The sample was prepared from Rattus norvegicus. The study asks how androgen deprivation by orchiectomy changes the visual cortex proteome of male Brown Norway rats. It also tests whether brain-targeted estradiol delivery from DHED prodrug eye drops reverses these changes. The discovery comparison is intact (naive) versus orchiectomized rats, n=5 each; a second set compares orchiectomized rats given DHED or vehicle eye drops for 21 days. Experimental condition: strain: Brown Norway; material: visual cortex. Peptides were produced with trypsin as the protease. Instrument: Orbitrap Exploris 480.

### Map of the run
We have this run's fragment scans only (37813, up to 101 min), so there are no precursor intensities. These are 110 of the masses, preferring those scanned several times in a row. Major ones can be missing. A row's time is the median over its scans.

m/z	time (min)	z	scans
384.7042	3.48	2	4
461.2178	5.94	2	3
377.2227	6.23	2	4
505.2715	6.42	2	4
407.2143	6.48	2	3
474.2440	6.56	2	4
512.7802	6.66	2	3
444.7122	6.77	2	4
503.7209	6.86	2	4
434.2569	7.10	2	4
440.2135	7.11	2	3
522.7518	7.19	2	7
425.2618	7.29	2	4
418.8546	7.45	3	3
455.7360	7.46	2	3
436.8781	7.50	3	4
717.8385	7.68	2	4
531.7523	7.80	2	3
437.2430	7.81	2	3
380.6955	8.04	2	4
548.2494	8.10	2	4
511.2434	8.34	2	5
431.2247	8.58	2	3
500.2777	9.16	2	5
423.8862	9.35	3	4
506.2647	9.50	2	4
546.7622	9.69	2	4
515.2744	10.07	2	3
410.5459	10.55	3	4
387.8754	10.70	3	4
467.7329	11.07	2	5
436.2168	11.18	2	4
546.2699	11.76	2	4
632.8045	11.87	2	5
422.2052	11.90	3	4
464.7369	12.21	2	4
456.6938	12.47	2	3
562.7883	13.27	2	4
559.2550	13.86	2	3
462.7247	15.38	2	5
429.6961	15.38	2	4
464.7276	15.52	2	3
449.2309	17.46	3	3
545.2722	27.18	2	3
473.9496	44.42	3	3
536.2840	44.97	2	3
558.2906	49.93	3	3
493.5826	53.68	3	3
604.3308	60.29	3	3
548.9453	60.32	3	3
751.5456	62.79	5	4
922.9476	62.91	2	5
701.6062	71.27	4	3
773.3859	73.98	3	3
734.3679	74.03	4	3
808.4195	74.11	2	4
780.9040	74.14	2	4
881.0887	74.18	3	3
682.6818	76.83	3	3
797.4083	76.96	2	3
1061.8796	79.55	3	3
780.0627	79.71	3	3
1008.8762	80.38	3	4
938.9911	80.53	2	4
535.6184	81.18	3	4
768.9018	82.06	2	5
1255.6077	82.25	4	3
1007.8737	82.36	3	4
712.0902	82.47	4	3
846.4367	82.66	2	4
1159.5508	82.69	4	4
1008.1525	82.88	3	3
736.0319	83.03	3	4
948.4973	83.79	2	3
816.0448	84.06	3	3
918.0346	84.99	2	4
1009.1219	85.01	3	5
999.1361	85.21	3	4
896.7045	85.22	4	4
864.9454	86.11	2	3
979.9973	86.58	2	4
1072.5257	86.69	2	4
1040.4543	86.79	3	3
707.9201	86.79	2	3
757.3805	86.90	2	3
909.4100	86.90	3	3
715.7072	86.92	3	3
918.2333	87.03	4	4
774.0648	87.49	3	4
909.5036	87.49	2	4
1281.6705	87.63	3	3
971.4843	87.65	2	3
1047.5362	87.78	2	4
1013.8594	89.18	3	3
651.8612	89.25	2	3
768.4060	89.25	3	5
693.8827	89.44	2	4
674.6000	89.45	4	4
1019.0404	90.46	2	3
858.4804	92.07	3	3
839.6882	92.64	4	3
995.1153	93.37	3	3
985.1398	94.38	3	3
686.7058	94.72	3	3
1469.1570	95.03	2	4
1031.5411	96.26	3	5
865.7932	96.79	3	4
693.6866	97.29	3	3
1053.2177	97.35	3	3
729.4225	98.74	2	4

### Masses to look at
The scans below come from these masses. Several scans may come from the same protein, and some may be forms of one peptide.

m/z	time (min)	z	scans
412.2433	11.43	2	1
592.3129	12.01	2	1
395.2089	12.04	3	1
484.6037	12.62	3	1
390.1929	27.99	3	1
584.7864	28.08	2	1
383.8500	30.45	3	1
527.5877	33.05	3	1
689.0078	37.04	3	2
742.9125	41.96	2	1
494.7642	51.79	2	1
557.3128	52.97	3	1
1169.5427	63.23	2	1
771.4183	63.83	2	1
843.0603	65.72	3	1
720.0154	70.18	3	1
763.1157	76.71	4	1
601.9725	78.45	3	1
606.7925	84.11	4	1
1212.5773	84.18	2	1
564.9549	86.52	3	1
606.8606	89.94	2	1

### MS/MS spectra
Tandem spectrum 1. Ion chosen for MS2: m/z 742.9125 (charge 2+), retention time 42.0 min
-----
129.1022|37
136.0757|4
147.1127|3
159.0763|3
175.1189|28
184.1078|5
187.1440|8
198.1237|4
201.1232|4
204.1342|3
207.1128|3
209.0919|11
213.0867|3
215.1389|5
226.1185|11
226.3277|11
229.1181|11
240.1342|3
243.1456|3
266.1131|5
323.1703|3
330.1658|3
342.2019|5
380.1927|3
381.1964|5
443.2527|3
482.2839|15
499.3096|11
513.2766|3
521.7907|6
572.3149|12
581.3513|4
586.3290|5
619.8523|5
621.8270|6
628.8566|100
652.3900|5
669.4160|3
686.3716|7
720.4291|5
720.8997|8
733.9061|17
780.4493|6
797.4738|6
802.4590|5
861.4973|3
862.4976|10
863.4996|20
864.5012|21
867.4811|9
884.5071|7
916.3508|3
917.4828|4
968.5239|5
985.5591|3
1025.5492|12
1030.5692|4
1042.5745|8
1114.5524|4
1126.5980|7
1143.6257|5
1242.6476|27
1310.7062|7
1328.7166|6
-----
Possible peptides:
1. LDLTGTSGAAVPARR 99%
Source protein: Heat shock 70 kDa protein 12A (Hspa12a, A0A8I6A691)
Annotation: 175.1189 = y1 | 499.3096 = y4 | 669.4160 = y6 | 797.4738 = y8 | 884.5071 = y9 | 985.5591 = y10 | 1042.5745 = y11 | 521.7907 = y11^2 | 1143.6257 = y12 | 572.3149 = y12^2 | 628.8566 = y13^2 | 686.3716 = y14^2 | 229.1181 = b2 | 342.2019 = b3 | 443.2527 = b4 | 1310.7062 = b14 | 482.2839 = y4-NH3 | 581.3513 = y5-NH3 | 652.3900 = y6-NH3 | 780.4493 = y8-NH3 | 867.4811 = y9-NH3 | 1025.5492 = y11-NH3 | 513.2766 = y11-NH3^2 | 1126.5980 = y12-NH3 | 619.8523 = y13-H2O^2 | 201.1232 = a2 | 733.9061 = parent-H2O^2 | 159.0763 = TG internal | 187.1440 = LT-CO internal | 215.1389 = LT internal | 330.1658 = DLT internal

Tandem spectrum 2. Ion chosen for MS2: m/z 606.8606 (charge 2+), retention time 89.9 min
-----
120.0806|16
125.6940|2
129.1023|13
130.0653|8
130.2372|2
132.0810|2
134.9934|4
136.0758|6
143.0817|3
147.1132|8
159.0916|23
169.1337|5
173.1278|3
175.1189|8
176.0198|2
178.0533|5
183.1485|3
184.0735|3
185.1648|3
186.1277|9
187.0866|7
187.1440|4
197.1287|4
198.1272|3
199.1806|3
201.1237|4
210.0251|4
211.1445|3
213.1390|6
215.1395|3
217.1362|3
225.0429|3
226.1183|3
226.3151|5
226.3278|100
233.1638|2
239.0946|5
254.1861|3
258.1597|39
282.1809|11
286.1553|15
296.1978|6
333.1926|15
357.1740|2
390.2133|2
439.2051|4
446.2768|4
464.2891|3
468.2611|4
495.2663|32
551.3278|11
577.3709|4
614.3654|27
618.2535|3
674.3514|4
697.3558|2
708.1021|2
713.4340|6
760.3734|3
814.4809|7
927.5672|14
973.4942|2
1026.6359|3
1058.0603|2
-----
Possible peptides:
1. WVITVPAIWK 85%
2. WVLTVPAIWK 15%
Source protein: Heat shock 70 kDa protein 12A (Hspa12a, A0A8I6A691)
Annotation, taking the likeliest candidate: 147.1132 = y1 | 333.1926 = y2 | 446.2768 = y3 | 614.3654 = y5 | 713.4340 = y6 | 814.4809 = y7 | 927.5672 = y8 | 464.2891 = y8^2 | 1026.6359 = y9 | 286.1553 = b2 | 129.1023 = y1-H2O | 258.1597 = a2 | 282.1809 = PAI internal | 468.2611 = PAIW internal | 159.0916 = immonium W

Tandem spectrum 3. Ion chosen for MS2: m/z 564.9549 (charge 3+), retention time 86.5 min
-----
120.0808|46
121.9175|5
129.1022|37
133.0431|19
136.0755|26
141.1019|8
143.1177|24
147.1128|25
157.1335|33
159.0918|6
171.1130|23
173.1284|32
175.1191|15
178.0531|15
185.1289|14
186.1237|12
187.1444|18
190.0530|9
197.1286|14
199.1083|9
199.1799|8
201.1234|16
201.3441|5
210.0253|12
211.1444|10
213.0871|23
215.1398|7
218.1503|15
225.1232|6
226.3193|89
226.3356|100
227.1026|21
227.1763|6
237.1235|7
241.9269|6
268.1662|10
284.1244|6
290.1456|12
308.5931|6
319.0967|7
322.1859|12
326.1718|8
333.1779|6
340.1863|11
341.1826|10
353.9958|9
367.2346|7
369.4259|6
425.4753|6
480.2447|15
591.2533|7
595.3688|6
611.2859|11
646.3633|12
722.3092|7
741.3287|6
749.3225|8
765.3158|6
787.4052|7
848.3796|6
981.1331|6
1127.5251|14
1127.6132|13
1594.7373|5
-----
Possible peptides: unknown

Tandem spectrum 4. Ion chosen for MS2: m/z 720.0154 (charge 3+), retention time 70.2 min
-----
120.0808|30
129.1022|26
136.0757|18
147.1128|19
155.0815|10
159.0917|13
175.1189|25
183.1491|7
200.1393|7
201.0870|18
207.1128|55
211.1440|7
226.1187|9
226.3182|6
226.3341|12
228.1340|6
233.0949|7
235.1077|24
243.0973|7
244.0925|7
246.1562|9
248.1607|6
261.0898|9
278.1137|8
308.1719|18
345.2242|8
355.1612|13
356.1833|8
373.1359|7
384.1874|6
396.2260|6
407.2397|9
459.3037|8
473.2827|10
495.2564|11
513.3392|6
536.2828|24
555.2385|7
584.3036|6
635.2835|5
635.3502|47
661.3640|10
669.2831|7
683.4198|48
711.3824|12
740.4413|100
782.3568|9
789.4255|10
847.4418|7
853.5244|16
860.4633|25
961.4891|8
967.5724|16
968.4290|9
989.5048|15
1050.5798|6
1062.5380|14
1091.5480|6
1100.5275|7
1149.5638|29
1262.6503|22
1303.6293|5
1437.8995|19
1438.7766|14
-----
Possible peptides:
1. SFMESGGTVLSTNWSDVGKR 90%
Source protein: Protein SGT1 homolog (Sugt1, B0BN85)
Annotation: 175.1189 = y1 | 459.3037 = y4 | 661.3640 = y6 | 847.4418 = y7 | 961.4891 = y8 | 1062.5380 = y9 | 1149.5638 = y10 | 1262.6503 = y11 | 235.1077 = b2 | 207.1128 = a2 | 120.0808 = immonium F | 159.0917 = immonium W
Probable second peptide in the scan: GIHVEVPGAEAENLGPLQVAR [z=3] - 246.1562 = y2 | 308.1719 = b3 | 345.2242 = y3 | 407.2397 = b4 | 473.2827 = y4 | 536.2828 = b5 | 635.3502 = b6 | 683.4198 = y6 | 740.4413 = y7 | 789.4255 = b8 | 853.5244 = y8 | 860.4633 = b9 | 967.5724 = y9 | 989.5048 = b10 | 1303.6293 = b13

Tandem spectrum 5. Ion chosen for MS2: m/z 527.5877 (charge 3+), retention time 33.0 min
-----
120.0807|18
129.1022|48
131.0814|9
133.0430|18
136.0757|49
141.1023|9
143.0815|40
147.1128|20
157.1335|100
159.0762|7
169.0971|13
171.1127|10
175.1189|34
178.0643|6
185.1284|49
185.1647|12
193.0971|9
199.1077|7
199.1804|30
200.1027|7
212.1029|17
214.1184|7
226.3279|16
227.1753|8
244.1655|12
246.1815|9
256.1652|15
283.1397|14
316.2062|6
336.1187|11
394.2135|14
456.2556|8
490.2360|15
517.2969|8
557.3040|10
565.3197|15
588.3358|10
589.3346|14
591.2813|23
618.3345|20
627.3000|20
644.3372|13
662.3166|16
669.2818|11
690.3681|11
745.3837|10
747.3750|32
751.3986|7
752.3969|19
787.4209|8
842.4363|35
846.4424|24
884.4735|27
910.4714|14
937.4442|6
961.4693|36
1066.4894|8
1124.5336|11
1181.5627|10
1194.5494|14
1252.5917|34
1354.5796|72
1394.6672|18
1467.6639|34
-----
Possible peptides:
1. ILC(cam)QEEQDAYRR 99%
Source protein: Lys-63-specific deubiquitinase BRCC36 (Brcc3, B2RYM5)
Annotation: 175.1189 = y1 | 565.3197 = y4 | 937.4442 = y7 | 1066.4894 = y8 | 1194.5494 = y9 | 1354.5796 = y10 | 1467.6639 = y11 | 227.1753 = b2 | 669.2818 = y10-NH3^2 | 199.1804 = a2 | 133.0430 = immonium C(cam) | 136.0757 = immonium Y
Probable second peptide in the scan: ALAAAGYDVEKNNSR [z=3] - 185.1284 = b2 | 256.1652 = b3 | 490.2360 = y4 | 618.3345 = y5 | 747.3750 = y6 | 846.4424 = y7 | 961.4693 = y8 | 1124.5336 = y9 | 1252.5917 = y11 | 1394.6672 = y13

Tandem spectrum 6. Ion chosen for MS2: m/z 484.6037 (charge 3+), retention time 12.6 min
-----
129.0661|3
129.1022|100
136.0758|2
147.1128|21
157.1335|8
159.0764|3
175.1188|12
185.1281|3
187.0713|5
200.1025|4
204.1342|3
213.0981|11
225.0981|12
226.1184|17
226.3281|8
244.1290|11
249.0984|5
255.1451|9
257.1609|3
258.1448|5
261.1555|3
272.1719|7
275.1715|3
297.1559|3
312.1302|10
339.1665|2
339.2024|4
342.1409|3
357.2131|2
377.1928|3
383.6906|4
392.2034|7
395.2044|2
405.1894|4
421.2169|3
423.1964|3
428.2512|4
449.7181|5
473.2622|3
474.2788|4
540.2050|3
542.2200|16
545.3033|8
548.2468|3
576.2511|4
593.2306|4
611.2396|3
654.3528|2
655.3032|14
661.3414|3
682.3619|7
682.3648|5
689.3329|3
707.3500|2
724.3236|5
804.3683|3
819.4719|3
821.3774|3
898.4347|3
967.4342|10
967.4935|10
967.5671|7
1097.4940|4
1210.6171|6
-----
Possible peptides:
1. LKAQLGHDEGKQK 90%
Source protein: Histidine--tRNA ligase, cytoplasmic (Hars1, Q4QQV4)
Annotation: 147.1128 = y1 | 275.1715 = y2 | 421.2169 = y7^2 | 898.4347 = y8 | 449.7181 = y8^2 | 1210.6171 = y11 | 129.1022 = y1-H2O | 257.1609 = y2-H2O | 258.1448 = y2-NH3 | 661.3414 = y12-NH3^2
Probable second peptide in the scan: EGVHGGGLNK [z=2] - 187.0713 = b2 | 261.1555 = y2 | 423.1964 = b4 | 545.3033 = y6 | 682.3619 = y7 | 707.3500 = b8

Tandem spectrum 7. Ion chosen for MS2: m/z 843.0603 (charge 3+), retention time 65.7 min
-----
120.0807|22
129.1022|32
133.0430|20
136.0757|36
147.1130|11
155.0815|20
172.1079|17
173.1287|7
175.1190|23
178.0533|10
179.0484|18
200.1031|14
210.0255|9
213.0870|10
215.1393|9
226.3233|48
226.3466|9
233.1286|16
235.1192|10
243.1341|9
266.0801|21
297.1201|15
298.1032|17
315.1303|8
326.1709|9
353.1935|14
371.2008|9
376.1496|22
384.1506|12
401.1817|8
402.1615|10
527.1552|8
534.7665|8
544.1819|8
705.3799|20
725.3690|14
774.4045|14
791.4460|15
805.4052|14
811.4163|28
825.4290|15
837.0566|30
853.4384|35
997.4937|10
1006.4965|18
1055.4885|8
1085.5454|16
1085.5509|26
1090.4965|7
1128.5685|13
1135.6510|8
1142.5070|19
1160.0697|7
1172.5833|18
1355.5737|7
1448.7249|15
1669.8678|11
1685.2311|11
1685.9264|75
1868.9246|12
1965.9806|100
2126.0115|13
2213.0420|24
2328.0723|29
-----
Possible peptides:
1. QADSC(cam)PYGTVYLSPPADTSWRR 99%
Source protein: CREB-regulated transcription coactivator 1 (Crtc1, Q157S1)
Annotation: 175.1190 = y1 | 705.3799 = y5 | 353.1935 = y5^2 | 1085.5509 = y9 | 1172.5833 = y10 | 1448.7249 = y12 | 774.4045 = y13^2 | 853.4384 = y15^2 | 1868.9246 = y16 | 1965.9806 = y17 | 2126.0115 = y18 | 2213.0420 = y19 | 2328.0723 = y20 | 200.1031 = b2 | 315.1303 = b3 | 402.1615 = b4 | 534.7665 = y9-NH3^2 | 297.1201 = b3-H2O | 298.1032 = b3-NH3 | 384.1506 = b4-H2O | 544.1819 = b5-H2O | 172.1079 = a2 | 837.0566 = parent-H2O^3 | 133.0430 = immonium C(cam) | 136.0757 = immonium Y

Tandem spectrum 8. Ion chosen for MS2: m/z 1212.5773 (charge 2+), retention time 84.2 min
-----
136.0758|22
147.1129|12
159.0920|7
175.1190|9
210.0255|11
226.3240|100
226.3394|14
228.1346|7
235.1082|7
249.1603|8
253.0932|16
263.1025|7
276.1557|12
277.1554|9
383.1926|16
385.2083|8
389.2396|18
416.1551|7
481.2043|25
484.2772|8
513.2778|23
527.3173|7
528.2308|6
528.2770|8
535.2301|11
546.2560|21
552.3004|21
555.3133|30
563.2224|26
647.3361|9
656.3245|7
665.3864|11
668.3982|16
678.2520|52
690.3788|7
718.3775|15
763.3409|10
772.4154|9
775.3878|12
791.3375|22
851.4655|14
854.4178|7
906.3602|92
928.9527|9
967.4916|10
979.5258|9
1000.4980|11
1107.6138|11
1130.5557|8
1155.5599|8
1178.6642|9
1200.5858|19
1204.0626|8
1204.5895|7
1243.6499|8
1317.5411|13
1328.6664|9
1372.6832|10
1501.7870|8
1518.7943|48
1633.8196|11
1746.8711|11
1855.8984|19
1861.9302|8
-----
Possible peptides:
1. DFYHDLDPNEAKQWLYLEK 99%
Source protein: Heat shock 70 kDa protein 12A (Hspa12a, A0A8I6A691)
Annotation: 147.1129 = y1 | 276.1557 = y2 | 389.2396 = y3 | 552.3004 = y4 | 665.3864 = y5 | 851.4655 = y6 | 979.5258 = y7 | 1107.6138 = y8 | 1178.6642 = y9 | 1518.7943 = y12 | 1633.8196 = y13 | 1861.9302 = y15 | 263.1025 = b2 | 563.2224 = b4 | 678.2520 = b5 | 791.3375 = b6 | 906.3602 = b7 | 1317.5411 = b11 | 235.1082 = a2 | 535.2301 = a4 | 763.3409 = a6 | 1204.0626 = parent-NH3^2 | 249.1603 = LY-CO internal | 253.0932 = HD internal | 277.1554 = LY internal | 416.1551 = YHD internal | 481.2043 = HDLD internal | 136.0758 = immonium Y | 159.0920 = immonium W

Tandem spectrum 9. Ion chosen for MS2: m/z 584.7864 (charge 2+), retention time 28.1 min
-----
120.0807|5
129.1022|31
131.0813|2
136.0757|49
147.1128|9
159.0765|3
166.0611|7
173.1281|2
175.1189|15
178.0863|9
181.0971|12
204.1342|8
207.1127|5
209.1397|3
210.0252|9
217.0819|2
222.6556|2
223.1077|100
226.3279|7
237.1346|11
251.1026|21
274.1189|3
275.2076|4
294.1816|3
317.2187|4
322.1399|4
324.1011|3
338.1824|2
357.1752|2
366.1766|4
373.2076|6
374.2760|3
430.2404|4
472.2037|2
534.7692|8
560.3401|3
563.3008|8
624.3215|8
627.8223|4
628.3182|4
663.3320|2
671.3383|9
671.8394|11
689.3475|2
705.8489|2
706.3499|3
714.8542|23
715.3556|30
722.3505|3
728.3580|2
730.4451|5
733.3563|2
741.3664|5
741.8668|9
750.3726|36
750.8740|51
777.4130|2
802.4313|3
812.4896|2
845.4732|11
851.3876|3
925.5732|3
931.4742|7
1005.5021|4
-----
Possible peptides:
1. YC(cam)DGIADVKK 90%
Source protein: Protein SGT1 homolog (Sugt1, B0BN85)
Annotation: 147.1128 = y1 | 275.2076 = y2 | 374.2760 = y3 | 560.3401 = y5 | 730.4451 = y7 | 845.4732 = y8 | 1005.5021 = y9 | 324.1011 = b2 | 129.1022 = y1-H2O | 136.0757 = immonium Y
Probable second peptide in the scan: VHELNEEIGK [z=2] - 204.1342 = y2 | 237.1346 = b2 | 317.2187 = y3 | 366.1766 = b3 | 689.3475 = y6 | 722.3505 = b6 | 802.4313 = y7 | 851.3876 = b7 | 931.4742 = y8

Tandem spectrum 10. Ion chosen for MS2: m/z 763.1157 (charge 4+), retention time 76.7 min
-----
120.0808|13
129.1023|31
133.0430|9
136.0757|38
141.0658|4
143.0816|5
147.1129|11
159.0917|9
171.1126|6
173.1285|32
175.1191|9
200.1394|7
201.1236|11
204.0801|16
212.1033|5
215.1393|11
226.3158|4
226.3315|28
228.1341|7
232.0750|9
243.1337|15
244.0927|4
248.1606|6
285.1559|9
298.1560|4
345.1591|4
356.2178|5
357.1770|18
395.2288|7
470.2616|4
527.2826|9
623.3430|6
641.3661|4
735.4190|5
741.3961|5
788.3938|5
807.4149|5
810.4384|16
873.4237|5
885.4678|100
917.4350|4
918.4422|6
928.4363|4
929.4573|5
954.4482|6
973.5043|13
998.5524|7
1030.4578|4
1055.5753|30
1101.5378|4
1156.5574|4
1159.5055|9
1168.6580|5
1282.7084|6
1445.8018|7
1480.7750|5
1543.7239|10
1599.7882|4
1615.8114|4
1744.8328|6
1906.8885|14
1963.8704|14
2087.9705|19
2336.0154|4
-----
Possible peptides:
1. C(cam)ALDLRDGEEPAKEYTDIYSTNIFTK 90%
Source protein: Arylsulfatase B (Arsb, P50430)
Annotation: 147.1129 = y1 | 248.1606 = y2 | 395.2288 = y3 | 810.4384 = y7 | 973.5043 = y8 | 232.0750 = b2 | 345.1591 = b3 | 1030.4578 = b9 | 1159.5055 = b10 | 1963.8704 = b17 | 129.1023 = y1-H2O | 133.0430 = a1 | 204.0801 = a2 | 120.0808 = immonium F | 136.0757 = immonium Y
Probable second peptide in the scan: LENLGIPEEELLR [z=2] - 175.1191 = y1 | 243.1337 = b2 | 357.1770 = b3 | 470.2616 = b4 | 527.2826 = b5 | 885.4678 = y7 | 998.5524 = y8 | 1055.5753 = y9 | 1168.6580 = y10 | 1282.7084 = y11

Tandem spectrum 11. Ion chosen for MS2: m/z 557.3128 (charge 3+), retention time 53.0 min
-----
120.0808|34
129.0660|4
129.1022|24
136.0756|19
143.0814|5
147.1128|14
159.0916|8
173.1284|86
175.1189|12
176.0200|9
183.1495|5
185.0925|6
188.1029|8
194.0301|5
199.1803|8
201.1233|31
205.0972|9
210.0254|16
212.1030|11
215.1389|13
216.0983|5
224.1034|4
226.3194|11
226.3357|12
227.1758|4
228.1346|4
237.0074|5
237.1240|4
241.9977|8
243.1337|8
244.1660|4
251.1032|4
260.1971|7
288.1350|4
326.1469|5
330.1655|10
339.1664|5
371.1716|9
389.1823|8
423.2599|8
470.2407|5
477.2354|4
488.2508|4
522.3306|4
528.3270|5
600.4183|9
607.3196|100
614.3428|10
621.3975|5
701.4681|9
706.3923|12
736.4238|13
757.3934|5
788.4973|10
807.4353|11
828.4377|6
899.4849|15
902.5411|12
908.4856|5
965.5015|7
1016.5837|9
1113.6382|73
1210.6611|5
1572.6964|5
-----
Possible peptides:
1. SLELNPNNSTALLRK 99%
Source protein: Protein SGT1 homolog (Sugt1, B0BN85)
Annotation: 147.1128 = y1 | 600.4183 = y5 | 701.4681 = y6 | 788.4973 = y7 | 902.5411 = y8 | 1016.5837 = y9 | 1113.6382 = y10 | 614.3428 = y11^2 | 201.1233 = b2 | 330.1655 = b3 | 129.1022 = y1-H2O | 1210.6611 = y11-NH3 | 173.1284 = a2 | 326.1469 = NPN internal
Probable second peptide in the scan: FGTTVPFTSR [z=2] - 175.1189 = y1 | 205.0972 = b2 | 607.3196 = y5 | 706.3923 = y6 | 807.4353 = y7 | 908.4856 = y8 | 965.5015 = y9

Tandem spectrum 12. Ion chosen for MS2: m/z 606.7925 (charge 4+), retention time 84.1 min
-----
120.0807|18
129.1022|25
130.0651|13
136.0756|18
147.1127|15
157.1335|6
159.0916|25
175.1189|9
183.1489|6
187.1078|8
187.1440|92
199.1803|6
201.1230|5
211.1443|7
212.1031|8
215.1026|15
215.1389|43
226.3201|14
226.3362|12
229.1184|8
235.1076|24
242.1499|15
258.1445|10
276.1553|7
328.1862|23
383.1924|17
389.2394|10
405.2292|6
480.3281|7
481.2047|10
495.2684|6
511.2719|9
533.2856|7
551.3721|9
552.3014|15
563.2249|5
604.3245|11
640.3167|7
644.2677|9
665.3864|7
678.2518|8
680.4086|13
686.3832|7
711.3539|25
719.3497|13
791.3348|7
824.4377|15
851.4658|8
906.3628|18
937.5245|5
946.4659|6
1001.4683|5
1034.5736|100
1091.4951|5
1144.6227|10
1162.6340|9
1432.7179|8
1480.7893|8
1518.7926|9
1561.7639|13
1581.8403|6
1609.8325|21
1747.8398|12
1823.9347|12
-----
Same neutral mass as scan 8, at another charge and at about the same time. Shared peaks include that scan's b7, y1, y2, y3, y4, y5, y6 and y12.
Possible peptides:
1. DFYHDLDPNEAKQWLYLEK 99%
Source protein: Heat shock 70 kDa protein 12A (Hspa12a, A0A8I6A691)
Annotation: 147.1127 = y1 | 276.1553 = y2 | 389.2394 = y3 | 552.3014 = y4 | 665.3864 = y5 | 851.4658 = y6 | 1518.7926 = y12 | 563.2249 = b4 | 678.2518 = b5 | 791.3348 = b6 | 906.3628 = b7 | 129.1022 = y1-H2O | 258.1445 = y2-H2O | 235.1076 = a2 | 481.2047 = HDLD internal | 120.0807 = immonium F | 136.0756 = immonium Y | 159.0916 = immonium W
Probable second peptide in the scan: RIPLAEWESRIEEVDAQMVR [z=4] - 175.1189 = y1 | 405.2292 = y3 | 480.3281 = b4 | 533.2856 = y4 | 604.3245 = y5 | 680.4086 = b6 | 719.3497 = y6 | 1432.7179 = y12 | 1480.7893 = b12 | 1561.7639 = y13 | 1609.8325 = b13 | 1747.8398 = y14 | 1823.9347 = b15

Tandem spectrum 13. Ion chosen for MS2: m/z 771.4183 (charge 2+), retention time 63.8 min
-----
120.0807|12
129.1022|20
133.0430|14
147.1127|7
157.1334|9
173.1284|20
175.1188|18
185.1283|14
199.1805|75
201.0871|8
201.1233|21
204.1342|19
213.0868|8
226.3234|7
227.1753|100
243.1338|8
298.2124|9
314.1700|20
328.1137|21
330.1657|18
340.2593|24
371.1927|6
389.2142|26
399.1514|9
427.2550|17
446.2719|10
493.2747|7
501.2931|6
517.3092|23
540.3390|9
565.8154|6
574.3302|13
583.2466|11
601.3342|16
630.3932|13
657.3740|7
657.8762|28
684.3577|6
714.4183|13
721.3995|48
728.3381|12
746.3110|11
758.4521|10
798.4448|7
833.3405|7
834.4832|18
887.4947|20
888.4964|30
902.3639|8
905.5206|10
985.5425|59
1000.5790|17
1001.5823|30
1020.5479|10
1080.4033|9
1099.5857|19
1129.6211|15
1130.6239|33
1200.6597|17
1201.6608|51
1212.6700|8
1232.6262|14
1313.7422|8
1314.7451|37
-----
Compared with scan 11, this peptide measures about 128.09 Da lighter. Recurring here: scan 11's b2 and b3. Moved by the same mass: scan 11's y9 to 888.4964 (y8 here), y10 to 985.5425 (y9 here).
Possible peptides:
1. SLELNPNNSTALLR 90%
Source protein: Protein SGT1 homolog (Sugt1, B0BN85)
Annotation: 175.1188 = y1 | 888.4964 = y8 | 985.5425 = y9 | 493.2747 = y9^2 | 1099.5857 = y10 | 1212.6700 = y11 | 201.1233 = b2 | 330.1657 = b3 | 173.1284 = a2
Probable second peptide in the scan: ILLAELEQLKGQGK [z=2] - 147.1127 = y1 | 204.1342 = y2 | 227.1753 = b2 | 340.2593 = b3 | 389.2142 = y4 | 517.3092 = y5 | 540.3390 = b5 | 630.3932 = y6 | 758.4521 = y7 | 887.4947 = y8 | 1000.5790 = y9 | 1129.6211 = y10 | 1200.6597 = y11 | 1313.7422 = y12

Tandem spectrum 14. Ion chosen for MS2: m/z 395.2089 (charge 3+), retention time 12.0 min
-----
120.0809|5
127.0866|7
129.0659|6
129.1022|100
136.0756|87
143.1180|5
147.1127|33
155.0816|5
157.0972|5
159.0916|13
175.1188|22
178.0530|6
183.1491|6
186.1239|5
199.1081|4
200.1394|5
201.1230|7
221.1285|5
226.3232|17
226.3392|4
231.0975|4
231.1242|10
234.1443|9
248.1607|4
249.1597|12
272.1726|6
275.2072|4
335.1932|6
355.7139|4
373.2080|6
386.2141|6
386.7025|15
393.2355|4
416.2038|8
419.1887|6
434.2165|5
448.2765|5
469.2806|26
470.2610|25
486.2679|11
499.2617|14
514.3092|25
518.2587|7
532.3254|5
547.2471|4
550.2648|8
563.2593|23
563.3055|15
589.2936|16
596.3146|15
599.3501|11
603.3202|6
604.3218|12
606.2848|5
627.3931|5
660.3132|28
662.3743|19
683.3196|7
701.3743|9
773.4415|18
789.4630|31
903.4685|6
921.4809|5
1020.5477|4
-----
Possible peptides:
1. YVEGKHPPEK 98%
Source protein: Heat shock 70 kDa protein 12A (Hspa12a, A0A8I6A691)
Annotation: 147.1127 = y1 | 373.2080 = y3 | 470.2610 = y4 | 921.4809 = y8 | 1020.5477 = y9 | 129.1022 = y1-H2O | 903.4685 = y8-H2O | 136.0756 = immonium Y
Probable second peptide in the scan: KVDITSK [z=2] - 234.1443 = y2 | 335.1932 = y3 | 448.2765 = y4 | 563.3055 = y5 | 662.3743 = y6

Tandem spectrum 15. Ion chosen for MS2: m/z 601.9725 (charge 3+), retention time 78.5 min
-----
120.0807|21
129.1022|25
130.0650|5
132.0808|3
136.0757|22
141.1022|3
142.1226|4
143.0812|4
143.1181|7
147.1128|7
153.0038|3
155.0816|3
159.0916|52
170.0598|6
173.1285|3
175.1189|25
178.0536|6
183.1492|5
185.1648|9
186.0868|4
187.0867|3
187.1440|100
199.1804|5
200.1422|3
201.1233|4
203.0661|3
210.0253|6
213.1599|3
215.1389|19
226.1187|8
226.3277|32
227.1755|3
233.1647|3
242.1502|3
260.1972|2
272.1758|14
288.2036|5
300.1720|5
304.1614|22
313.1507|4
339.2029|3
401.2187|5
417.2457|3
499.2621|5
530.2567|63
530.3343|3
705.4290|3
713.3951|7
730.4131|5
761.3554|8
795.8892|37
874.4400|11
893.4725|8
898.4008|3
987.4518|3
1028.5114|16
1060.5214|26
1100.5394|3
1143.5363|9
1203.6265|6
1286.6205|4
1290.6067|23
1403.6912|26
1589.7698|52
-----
Possible peptides:
1. TLWLFDINRDPEER 99%
Source protein: Arylsulfatase B (Arsb, P50430)
Annotation: 175.1189 = y1 | 304.1614 = y2 | 530.2567 = y4 | 1028.5114 = y8 | 1143.5363 = y9 | 1290.6067 = y10 | 1403.6912 = y11 | 1589.7698 = y12 | 215.1389 = b2 | 401.2187 = b3 | 898.4008 = y7-NH3 | 187.1440 = a2 | 272.1758 = LW-CO internal | 300.1720 = LW internal | 499.2621 = DINR internal | 120.0807 = immonium F | 159.0916 = immonium W

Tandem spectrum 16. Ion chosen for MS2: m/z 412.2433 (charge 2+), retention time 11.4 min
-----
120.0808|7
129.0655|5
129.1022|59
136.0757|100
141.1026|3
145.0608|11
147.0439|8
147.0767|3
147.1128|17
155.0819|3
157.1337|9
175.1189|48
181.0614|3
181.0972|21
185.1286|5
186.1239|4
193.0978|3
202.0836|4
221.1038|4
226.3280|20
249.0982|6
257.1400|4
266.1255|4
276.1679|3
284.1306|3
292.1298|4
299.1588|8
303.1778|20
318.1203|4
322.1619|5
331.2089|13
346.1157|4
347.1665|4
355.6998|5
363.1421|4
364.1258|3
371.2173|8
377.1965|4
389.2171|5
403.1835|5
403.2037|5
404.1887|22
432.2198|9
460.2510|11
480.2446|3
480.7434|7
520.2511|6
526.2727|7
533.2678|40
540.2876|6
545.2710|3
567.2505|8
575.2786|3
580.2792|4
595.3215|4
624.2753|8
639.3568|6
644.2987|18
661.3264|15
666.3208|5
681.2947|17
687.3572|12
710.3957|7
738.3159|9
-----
Possible peptides:
1. IALHNQK 90%
Source protein: CREB-regulated transcription coactivator 1 (Crtc1, Q157S1)
Annotation: 147.1128 = y1 | 389.2171 = y3 | 526.2727 = y4 | 639.3568 = y5 | 710.3957 = y6 | 355.6998 = y6^2 | 185.1286 = b2 | 129.1022 = y1-H2O | 157.1337 = a2

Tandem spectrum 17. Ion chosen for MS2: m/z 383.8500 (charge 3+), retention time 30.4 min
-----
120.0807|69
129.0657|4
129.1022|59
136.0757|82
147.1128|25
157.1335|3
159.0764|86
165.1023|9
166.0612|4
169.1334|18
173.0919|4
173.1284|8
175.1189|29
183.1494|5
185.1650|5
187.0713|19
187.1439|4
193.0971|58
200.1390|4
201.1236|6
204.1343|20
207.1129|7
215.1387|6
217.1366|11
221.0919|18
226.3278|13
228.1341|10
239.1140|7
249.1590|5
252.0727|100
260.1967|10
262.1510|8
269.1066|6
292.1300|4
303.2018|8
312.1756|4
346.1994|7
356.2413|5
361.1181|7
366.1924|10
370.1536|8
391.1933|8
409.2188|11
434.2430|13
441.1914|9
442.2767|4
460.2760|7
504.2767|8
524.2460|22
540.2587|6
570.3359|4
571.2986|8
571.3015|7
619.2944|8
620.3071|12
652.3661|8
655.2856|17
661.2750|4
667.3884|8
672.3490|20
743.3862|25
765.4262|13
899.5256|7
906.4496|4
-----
Possible peptides:
1. DAGYATHMVGK 99%
Source protein: Arylsulfatase B (Arsb, P50430)
Annotation: 147.1128 = y1 | 204.1343 = y2 | 303.2018 = y3 | 434.2430 = y4 | 571.3015 = y5 | 672.3490 = y6 | 743.3862 = y7 | 906.4496 = y8 | 187.0713 = b2 | 129.1022 = y1-H2O | 159.0764 = a2 | 292.1300 = AGY internal | 370.1536 = THM internal | 441.1914 = ATHM internal | 136.0757 = immonium Y

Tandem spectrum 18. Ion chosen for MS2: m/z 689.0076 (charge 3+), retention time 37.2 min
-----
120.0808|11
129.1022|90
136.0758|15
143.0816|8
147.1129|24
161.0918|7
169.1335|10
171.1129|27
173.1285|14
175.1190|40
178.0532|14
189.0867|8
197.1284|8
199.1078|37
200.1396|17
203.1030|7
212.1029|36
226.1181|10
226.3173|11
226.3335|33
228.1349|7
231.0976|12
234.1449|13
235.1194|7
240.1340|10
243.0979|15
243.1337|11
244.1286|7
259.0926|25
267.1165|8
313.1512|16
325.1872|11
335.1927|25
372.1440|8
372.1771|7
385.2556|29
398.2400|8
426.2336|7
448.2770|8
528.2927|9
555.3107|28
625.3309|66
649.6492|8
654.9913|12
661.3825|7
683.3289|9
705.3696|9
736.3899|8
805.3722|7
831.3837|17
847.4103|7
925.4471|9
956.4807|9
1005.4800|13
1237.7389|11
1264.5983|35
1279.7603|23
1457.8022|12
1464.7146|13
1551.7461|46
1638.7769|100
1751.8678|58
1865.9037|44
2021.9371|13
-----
Possible peptides: none found

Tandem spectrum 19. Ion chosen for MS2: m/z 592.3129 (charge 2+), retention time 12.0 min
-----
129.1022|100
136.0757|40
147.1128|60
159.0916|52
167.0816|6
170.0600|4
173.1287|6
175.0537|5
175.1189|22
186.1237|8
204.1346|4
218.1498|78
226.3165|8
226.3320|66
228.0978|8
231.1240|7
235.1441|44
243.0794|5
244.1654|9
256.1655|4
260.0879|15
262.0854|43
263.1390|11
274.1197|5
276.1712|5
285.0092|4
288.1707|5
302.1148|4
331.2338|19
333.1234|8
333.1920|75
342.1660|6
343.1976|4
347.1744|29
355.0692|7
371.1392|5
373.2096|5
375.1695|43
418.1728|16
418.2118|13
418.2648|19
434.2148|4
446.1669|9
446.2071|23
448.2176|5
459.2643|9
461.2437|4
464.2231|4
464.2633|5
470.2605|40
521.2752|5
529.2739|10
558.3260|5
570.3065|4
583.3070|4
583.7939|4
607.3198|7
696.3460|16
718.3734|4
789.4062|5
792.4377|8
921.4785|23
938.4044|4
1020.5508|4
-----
The same neutral mass as scan 14, in a different charge state and at about the same time. Recurring here: that scan's y1, y3, y4, y8 and y9.
Possible peptides:
1. YVEGKHPPEK 90%
Source protein: Heat shock 70 kDa protein 12A (Hspa12a, A0A8I6A691)
Annotation: 147.1128 = y1 | 373.2096 = y3 | 470.2605 = y4 | 607.3198 = y5 | 792.4377 = y7 | 921.4785 = y8 | 461.2437 = y8^2 | 1020.5508 = y9 | 263.1390 = b2 | 129.1022 = y1-H2O | 696.3460 = b6-H2O | 235.1441 = a2 | 583.3070 = parent-H2O^2 | 583.7939 = parent-NH3^2 | 136.0757 = immonium Y

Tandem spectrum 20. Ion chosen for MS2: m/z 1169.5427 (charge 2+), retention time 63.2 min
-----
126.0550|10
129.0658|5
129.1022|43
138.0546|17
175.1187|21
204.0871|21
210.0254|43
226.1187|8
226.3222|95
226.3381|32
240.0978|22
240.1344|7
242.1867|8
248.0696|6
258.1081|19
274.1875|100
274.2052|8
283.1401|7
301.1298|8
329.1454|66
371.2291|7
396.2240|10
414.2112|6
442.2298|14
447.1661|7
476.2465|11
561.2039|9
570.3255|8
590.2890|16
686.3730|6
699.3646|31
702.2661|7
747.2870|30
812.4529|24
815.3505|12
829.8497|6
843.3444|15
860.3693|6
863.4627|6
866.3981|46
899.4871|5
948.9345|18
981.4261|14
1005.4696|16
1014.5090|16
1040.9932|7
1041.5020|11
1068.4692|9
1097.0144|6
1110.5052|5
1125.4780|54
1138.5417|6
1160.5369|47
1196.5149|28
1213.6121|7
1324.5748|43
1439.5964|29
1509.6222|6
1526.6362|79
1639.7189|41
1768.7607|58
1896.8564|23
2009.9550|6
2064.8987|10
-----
Possible peptides:
1. EQALKELSDQAGSDFENSDVR 99%
Source protein: Heat shock 70 kDa protein 12A (Hspa12a, A0A8I6A691)
Annotation: 175.1187 = y1 | 274.1875 = y2 | 476.2465 = y4 | 590.2890 = y5 | 866.3981 = y7 | 981.4261 = y8 | 1125.4780 = y10 | 1196.5149 = y11 | 1324.5748 = y12 | 1439.5964 = y13 | 1526.6362 = y14 | 1639.7189 = y15 | 1768.7607 = y16 | 1896.8564 = y17 | 948.9345 = y17^2 | 2009.9550 = y18 | 1005.4696 = y18^2 | 1040.9932 = y19^2 | 258.1081 = b2 | 329.1454 = b3 | 442.2298 = b4 | 570.3255 = b5 | 699.3646 = b6 | 812.4529 = b7 | 899.4871 = b8 | 1014.5090 = b9 | 1213.6121 = b11 | 2064.8987 = b19 | 240.0978 = b2-H2O | 1160.5369 = parent-H2O^2 | 129.0658 = AG internal | 242.1867 = LK internal | 371.2291 = LKE internal | 1041.5020 = y19^2 isotope

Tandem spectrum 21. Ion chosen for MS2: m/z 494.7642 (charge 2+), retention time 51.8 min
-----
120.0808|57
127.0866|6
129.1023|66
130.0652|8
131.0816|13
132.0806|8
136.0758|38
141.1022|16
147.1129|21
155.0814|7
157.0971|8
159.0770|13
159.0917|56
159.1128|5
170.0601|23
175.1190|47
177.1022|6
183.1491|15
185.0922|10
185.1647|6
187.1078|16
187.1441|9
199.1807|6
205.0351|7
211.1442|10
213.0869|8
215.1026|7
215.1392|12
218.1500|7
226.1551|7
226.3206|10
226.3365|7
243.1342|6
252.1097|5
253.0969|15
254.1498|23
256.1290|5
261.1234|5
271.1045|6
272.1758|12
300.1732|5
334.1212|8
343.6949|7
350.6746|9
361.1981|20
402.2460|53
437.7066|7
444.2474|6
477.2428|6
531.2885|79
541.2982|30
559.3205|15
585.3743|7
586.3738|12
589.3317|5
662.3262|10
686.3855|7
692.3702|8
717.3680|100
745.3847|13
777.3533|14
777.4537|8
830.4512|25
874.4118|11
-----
Possible peptides:
1. GTLWEGGIR 99%
Source protein: Arylsulfatase B (Arsb, P50430)
Annotation: 175.1190 = y1 | 402.2460 = y4 | 531.2885 = y5 | 717.3680 = y6 | 830.4512 = y7 | 159.0770 = b2 | 350.6746 = y6-NH3^2 | 254.1498 = b3-H2O | 131.0816 = a2 | 159.0917 = immonium W

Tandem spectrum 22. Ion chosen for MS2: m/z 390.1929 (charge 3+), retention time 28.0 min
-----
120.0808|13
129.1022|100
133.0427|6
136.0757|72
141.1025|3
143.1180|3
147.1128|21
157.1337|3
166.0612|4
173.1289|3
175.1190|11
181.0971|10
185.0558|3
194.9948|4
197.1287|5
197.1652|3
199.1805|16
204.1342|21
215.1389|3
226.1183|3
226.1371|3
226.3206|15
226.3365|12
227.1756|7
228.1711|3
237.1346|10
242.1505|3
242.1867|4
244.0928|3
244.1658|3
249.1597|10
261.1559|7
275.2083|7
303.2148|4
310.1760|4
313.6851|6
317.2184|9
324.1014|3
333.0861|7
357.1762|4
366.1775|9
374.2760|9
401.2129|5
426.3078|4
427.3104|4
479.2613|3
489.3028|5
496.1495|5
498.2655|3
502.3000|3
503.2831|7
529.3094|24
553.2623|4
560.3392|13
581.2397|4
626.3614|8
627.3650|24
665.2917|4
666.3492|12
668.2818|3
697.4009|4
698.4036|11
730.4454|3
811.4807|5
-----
Same neutral mass as scan 9, in a different charge state and at about the same time. The peaks in common include scan 9's b2, y1, y2, y3, y5 and y7.
Possible peptides:
1. YC(cam)DGIADVKK 99%
Source protein: Protein SGT1 homolog (Sugt1, B0BN85)
Annotation: 147.1128 = y1 | 275.2083 = y2 | 374.2760 = y3 | 489.3028 = y4 | 560.3392 = y5 | 730.4454 = y7 | 324.1014 = b2 | 496.1495 = b4 | 129.1022 = y1-H2O | 242.1505 = GIA internal | 333.0861 = C(cam)DG internal | 357.1762 = DGIA internal | 133.0427 = immonium C(cam) | 136.0757 = immonium Y

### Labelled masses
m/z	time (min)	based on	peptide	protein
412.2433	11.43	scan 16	IALHNQK	Crtc1
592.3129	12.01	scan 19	YVEGKHPPEK	Hspa12a
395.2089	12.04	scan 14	YVEGKHPPEK	Hspa12a
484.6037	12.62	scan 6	LKAQLGHDEGKQK	Hars1
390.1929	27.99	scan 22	YC(cam)DGIADVKK	Sugt1
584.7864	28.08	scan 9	YC(cam)DGIADVKK	Sugt1
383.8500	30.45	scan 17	DAGYATHMVGK	Arsb
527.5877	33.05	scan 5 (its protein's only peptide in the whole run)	ILC(cam)QEEQDAYRR	Brcc3 (rests on one peptide)
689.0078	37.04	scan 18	not assigned	-
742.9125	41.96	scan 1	LDLTGTSGAAVPARR	Hspa12a
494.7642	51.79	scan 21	GTLWEGGIR	Arsb
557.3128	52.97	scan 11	SLELNPNNSTALLRK	Sugt1
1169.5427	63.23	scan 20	EQALKELSDQAGSDFENSDVR	Hspa12a
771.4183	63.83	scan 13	SLELNPNNSTALLR	Sugt1
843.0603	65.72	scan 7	QADSC(cam)PYGTVYLSPPADTSWRR	Crtc1
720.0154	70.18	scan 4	SFMESGGTVLSTNWSDVGKR	Sugt1
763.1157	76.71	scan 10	C(cam)ALDLRDGEEPAKEYTDIYSTNIFTK	Arsb
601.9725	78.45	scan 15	TLWLFDINRDPEER	Arsb
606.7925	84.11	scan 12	DFYHDLDPNEAKQWLYLEK	Hspa12a
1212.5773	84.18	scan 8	DFYHDLDPNEAKQWLYLEK	Hspa12a
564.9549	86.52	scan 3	not assigned	-
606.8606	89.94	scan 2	WVITVPAIWK	Hspa12a

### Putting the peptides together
- Scans 1, 2, 8, 12, 14, 19 and 20: 5 peptides of Heat shock 70 kDa protein 12A (Hspa12a, A0A8I6A691). These scans cover residues 136-154, 194-224, 561-570 and 642-656 of its 691 residues.
- Scans 4, 9, 11, 13 and 22: 4 peptides of Protein SGT1 homolog (Sugt1, B0BN85). These scans cover residues 61-85 and 302-321 of its 336 residues.
- Scans 7 and 16: 2 peptides of CREB-regulated transcription coactivator 1 (Crtc1, Q157S1). These scans cover residues 14-20 and 127-148 of its 630 residues.
- Scans 10, 15, 17 and 21: 4 peptides of Arylsulfatase B (Arsb, P50430). These scans cover residues 130-140, 187-212, 314-322 and 466-479 of its 528 residues.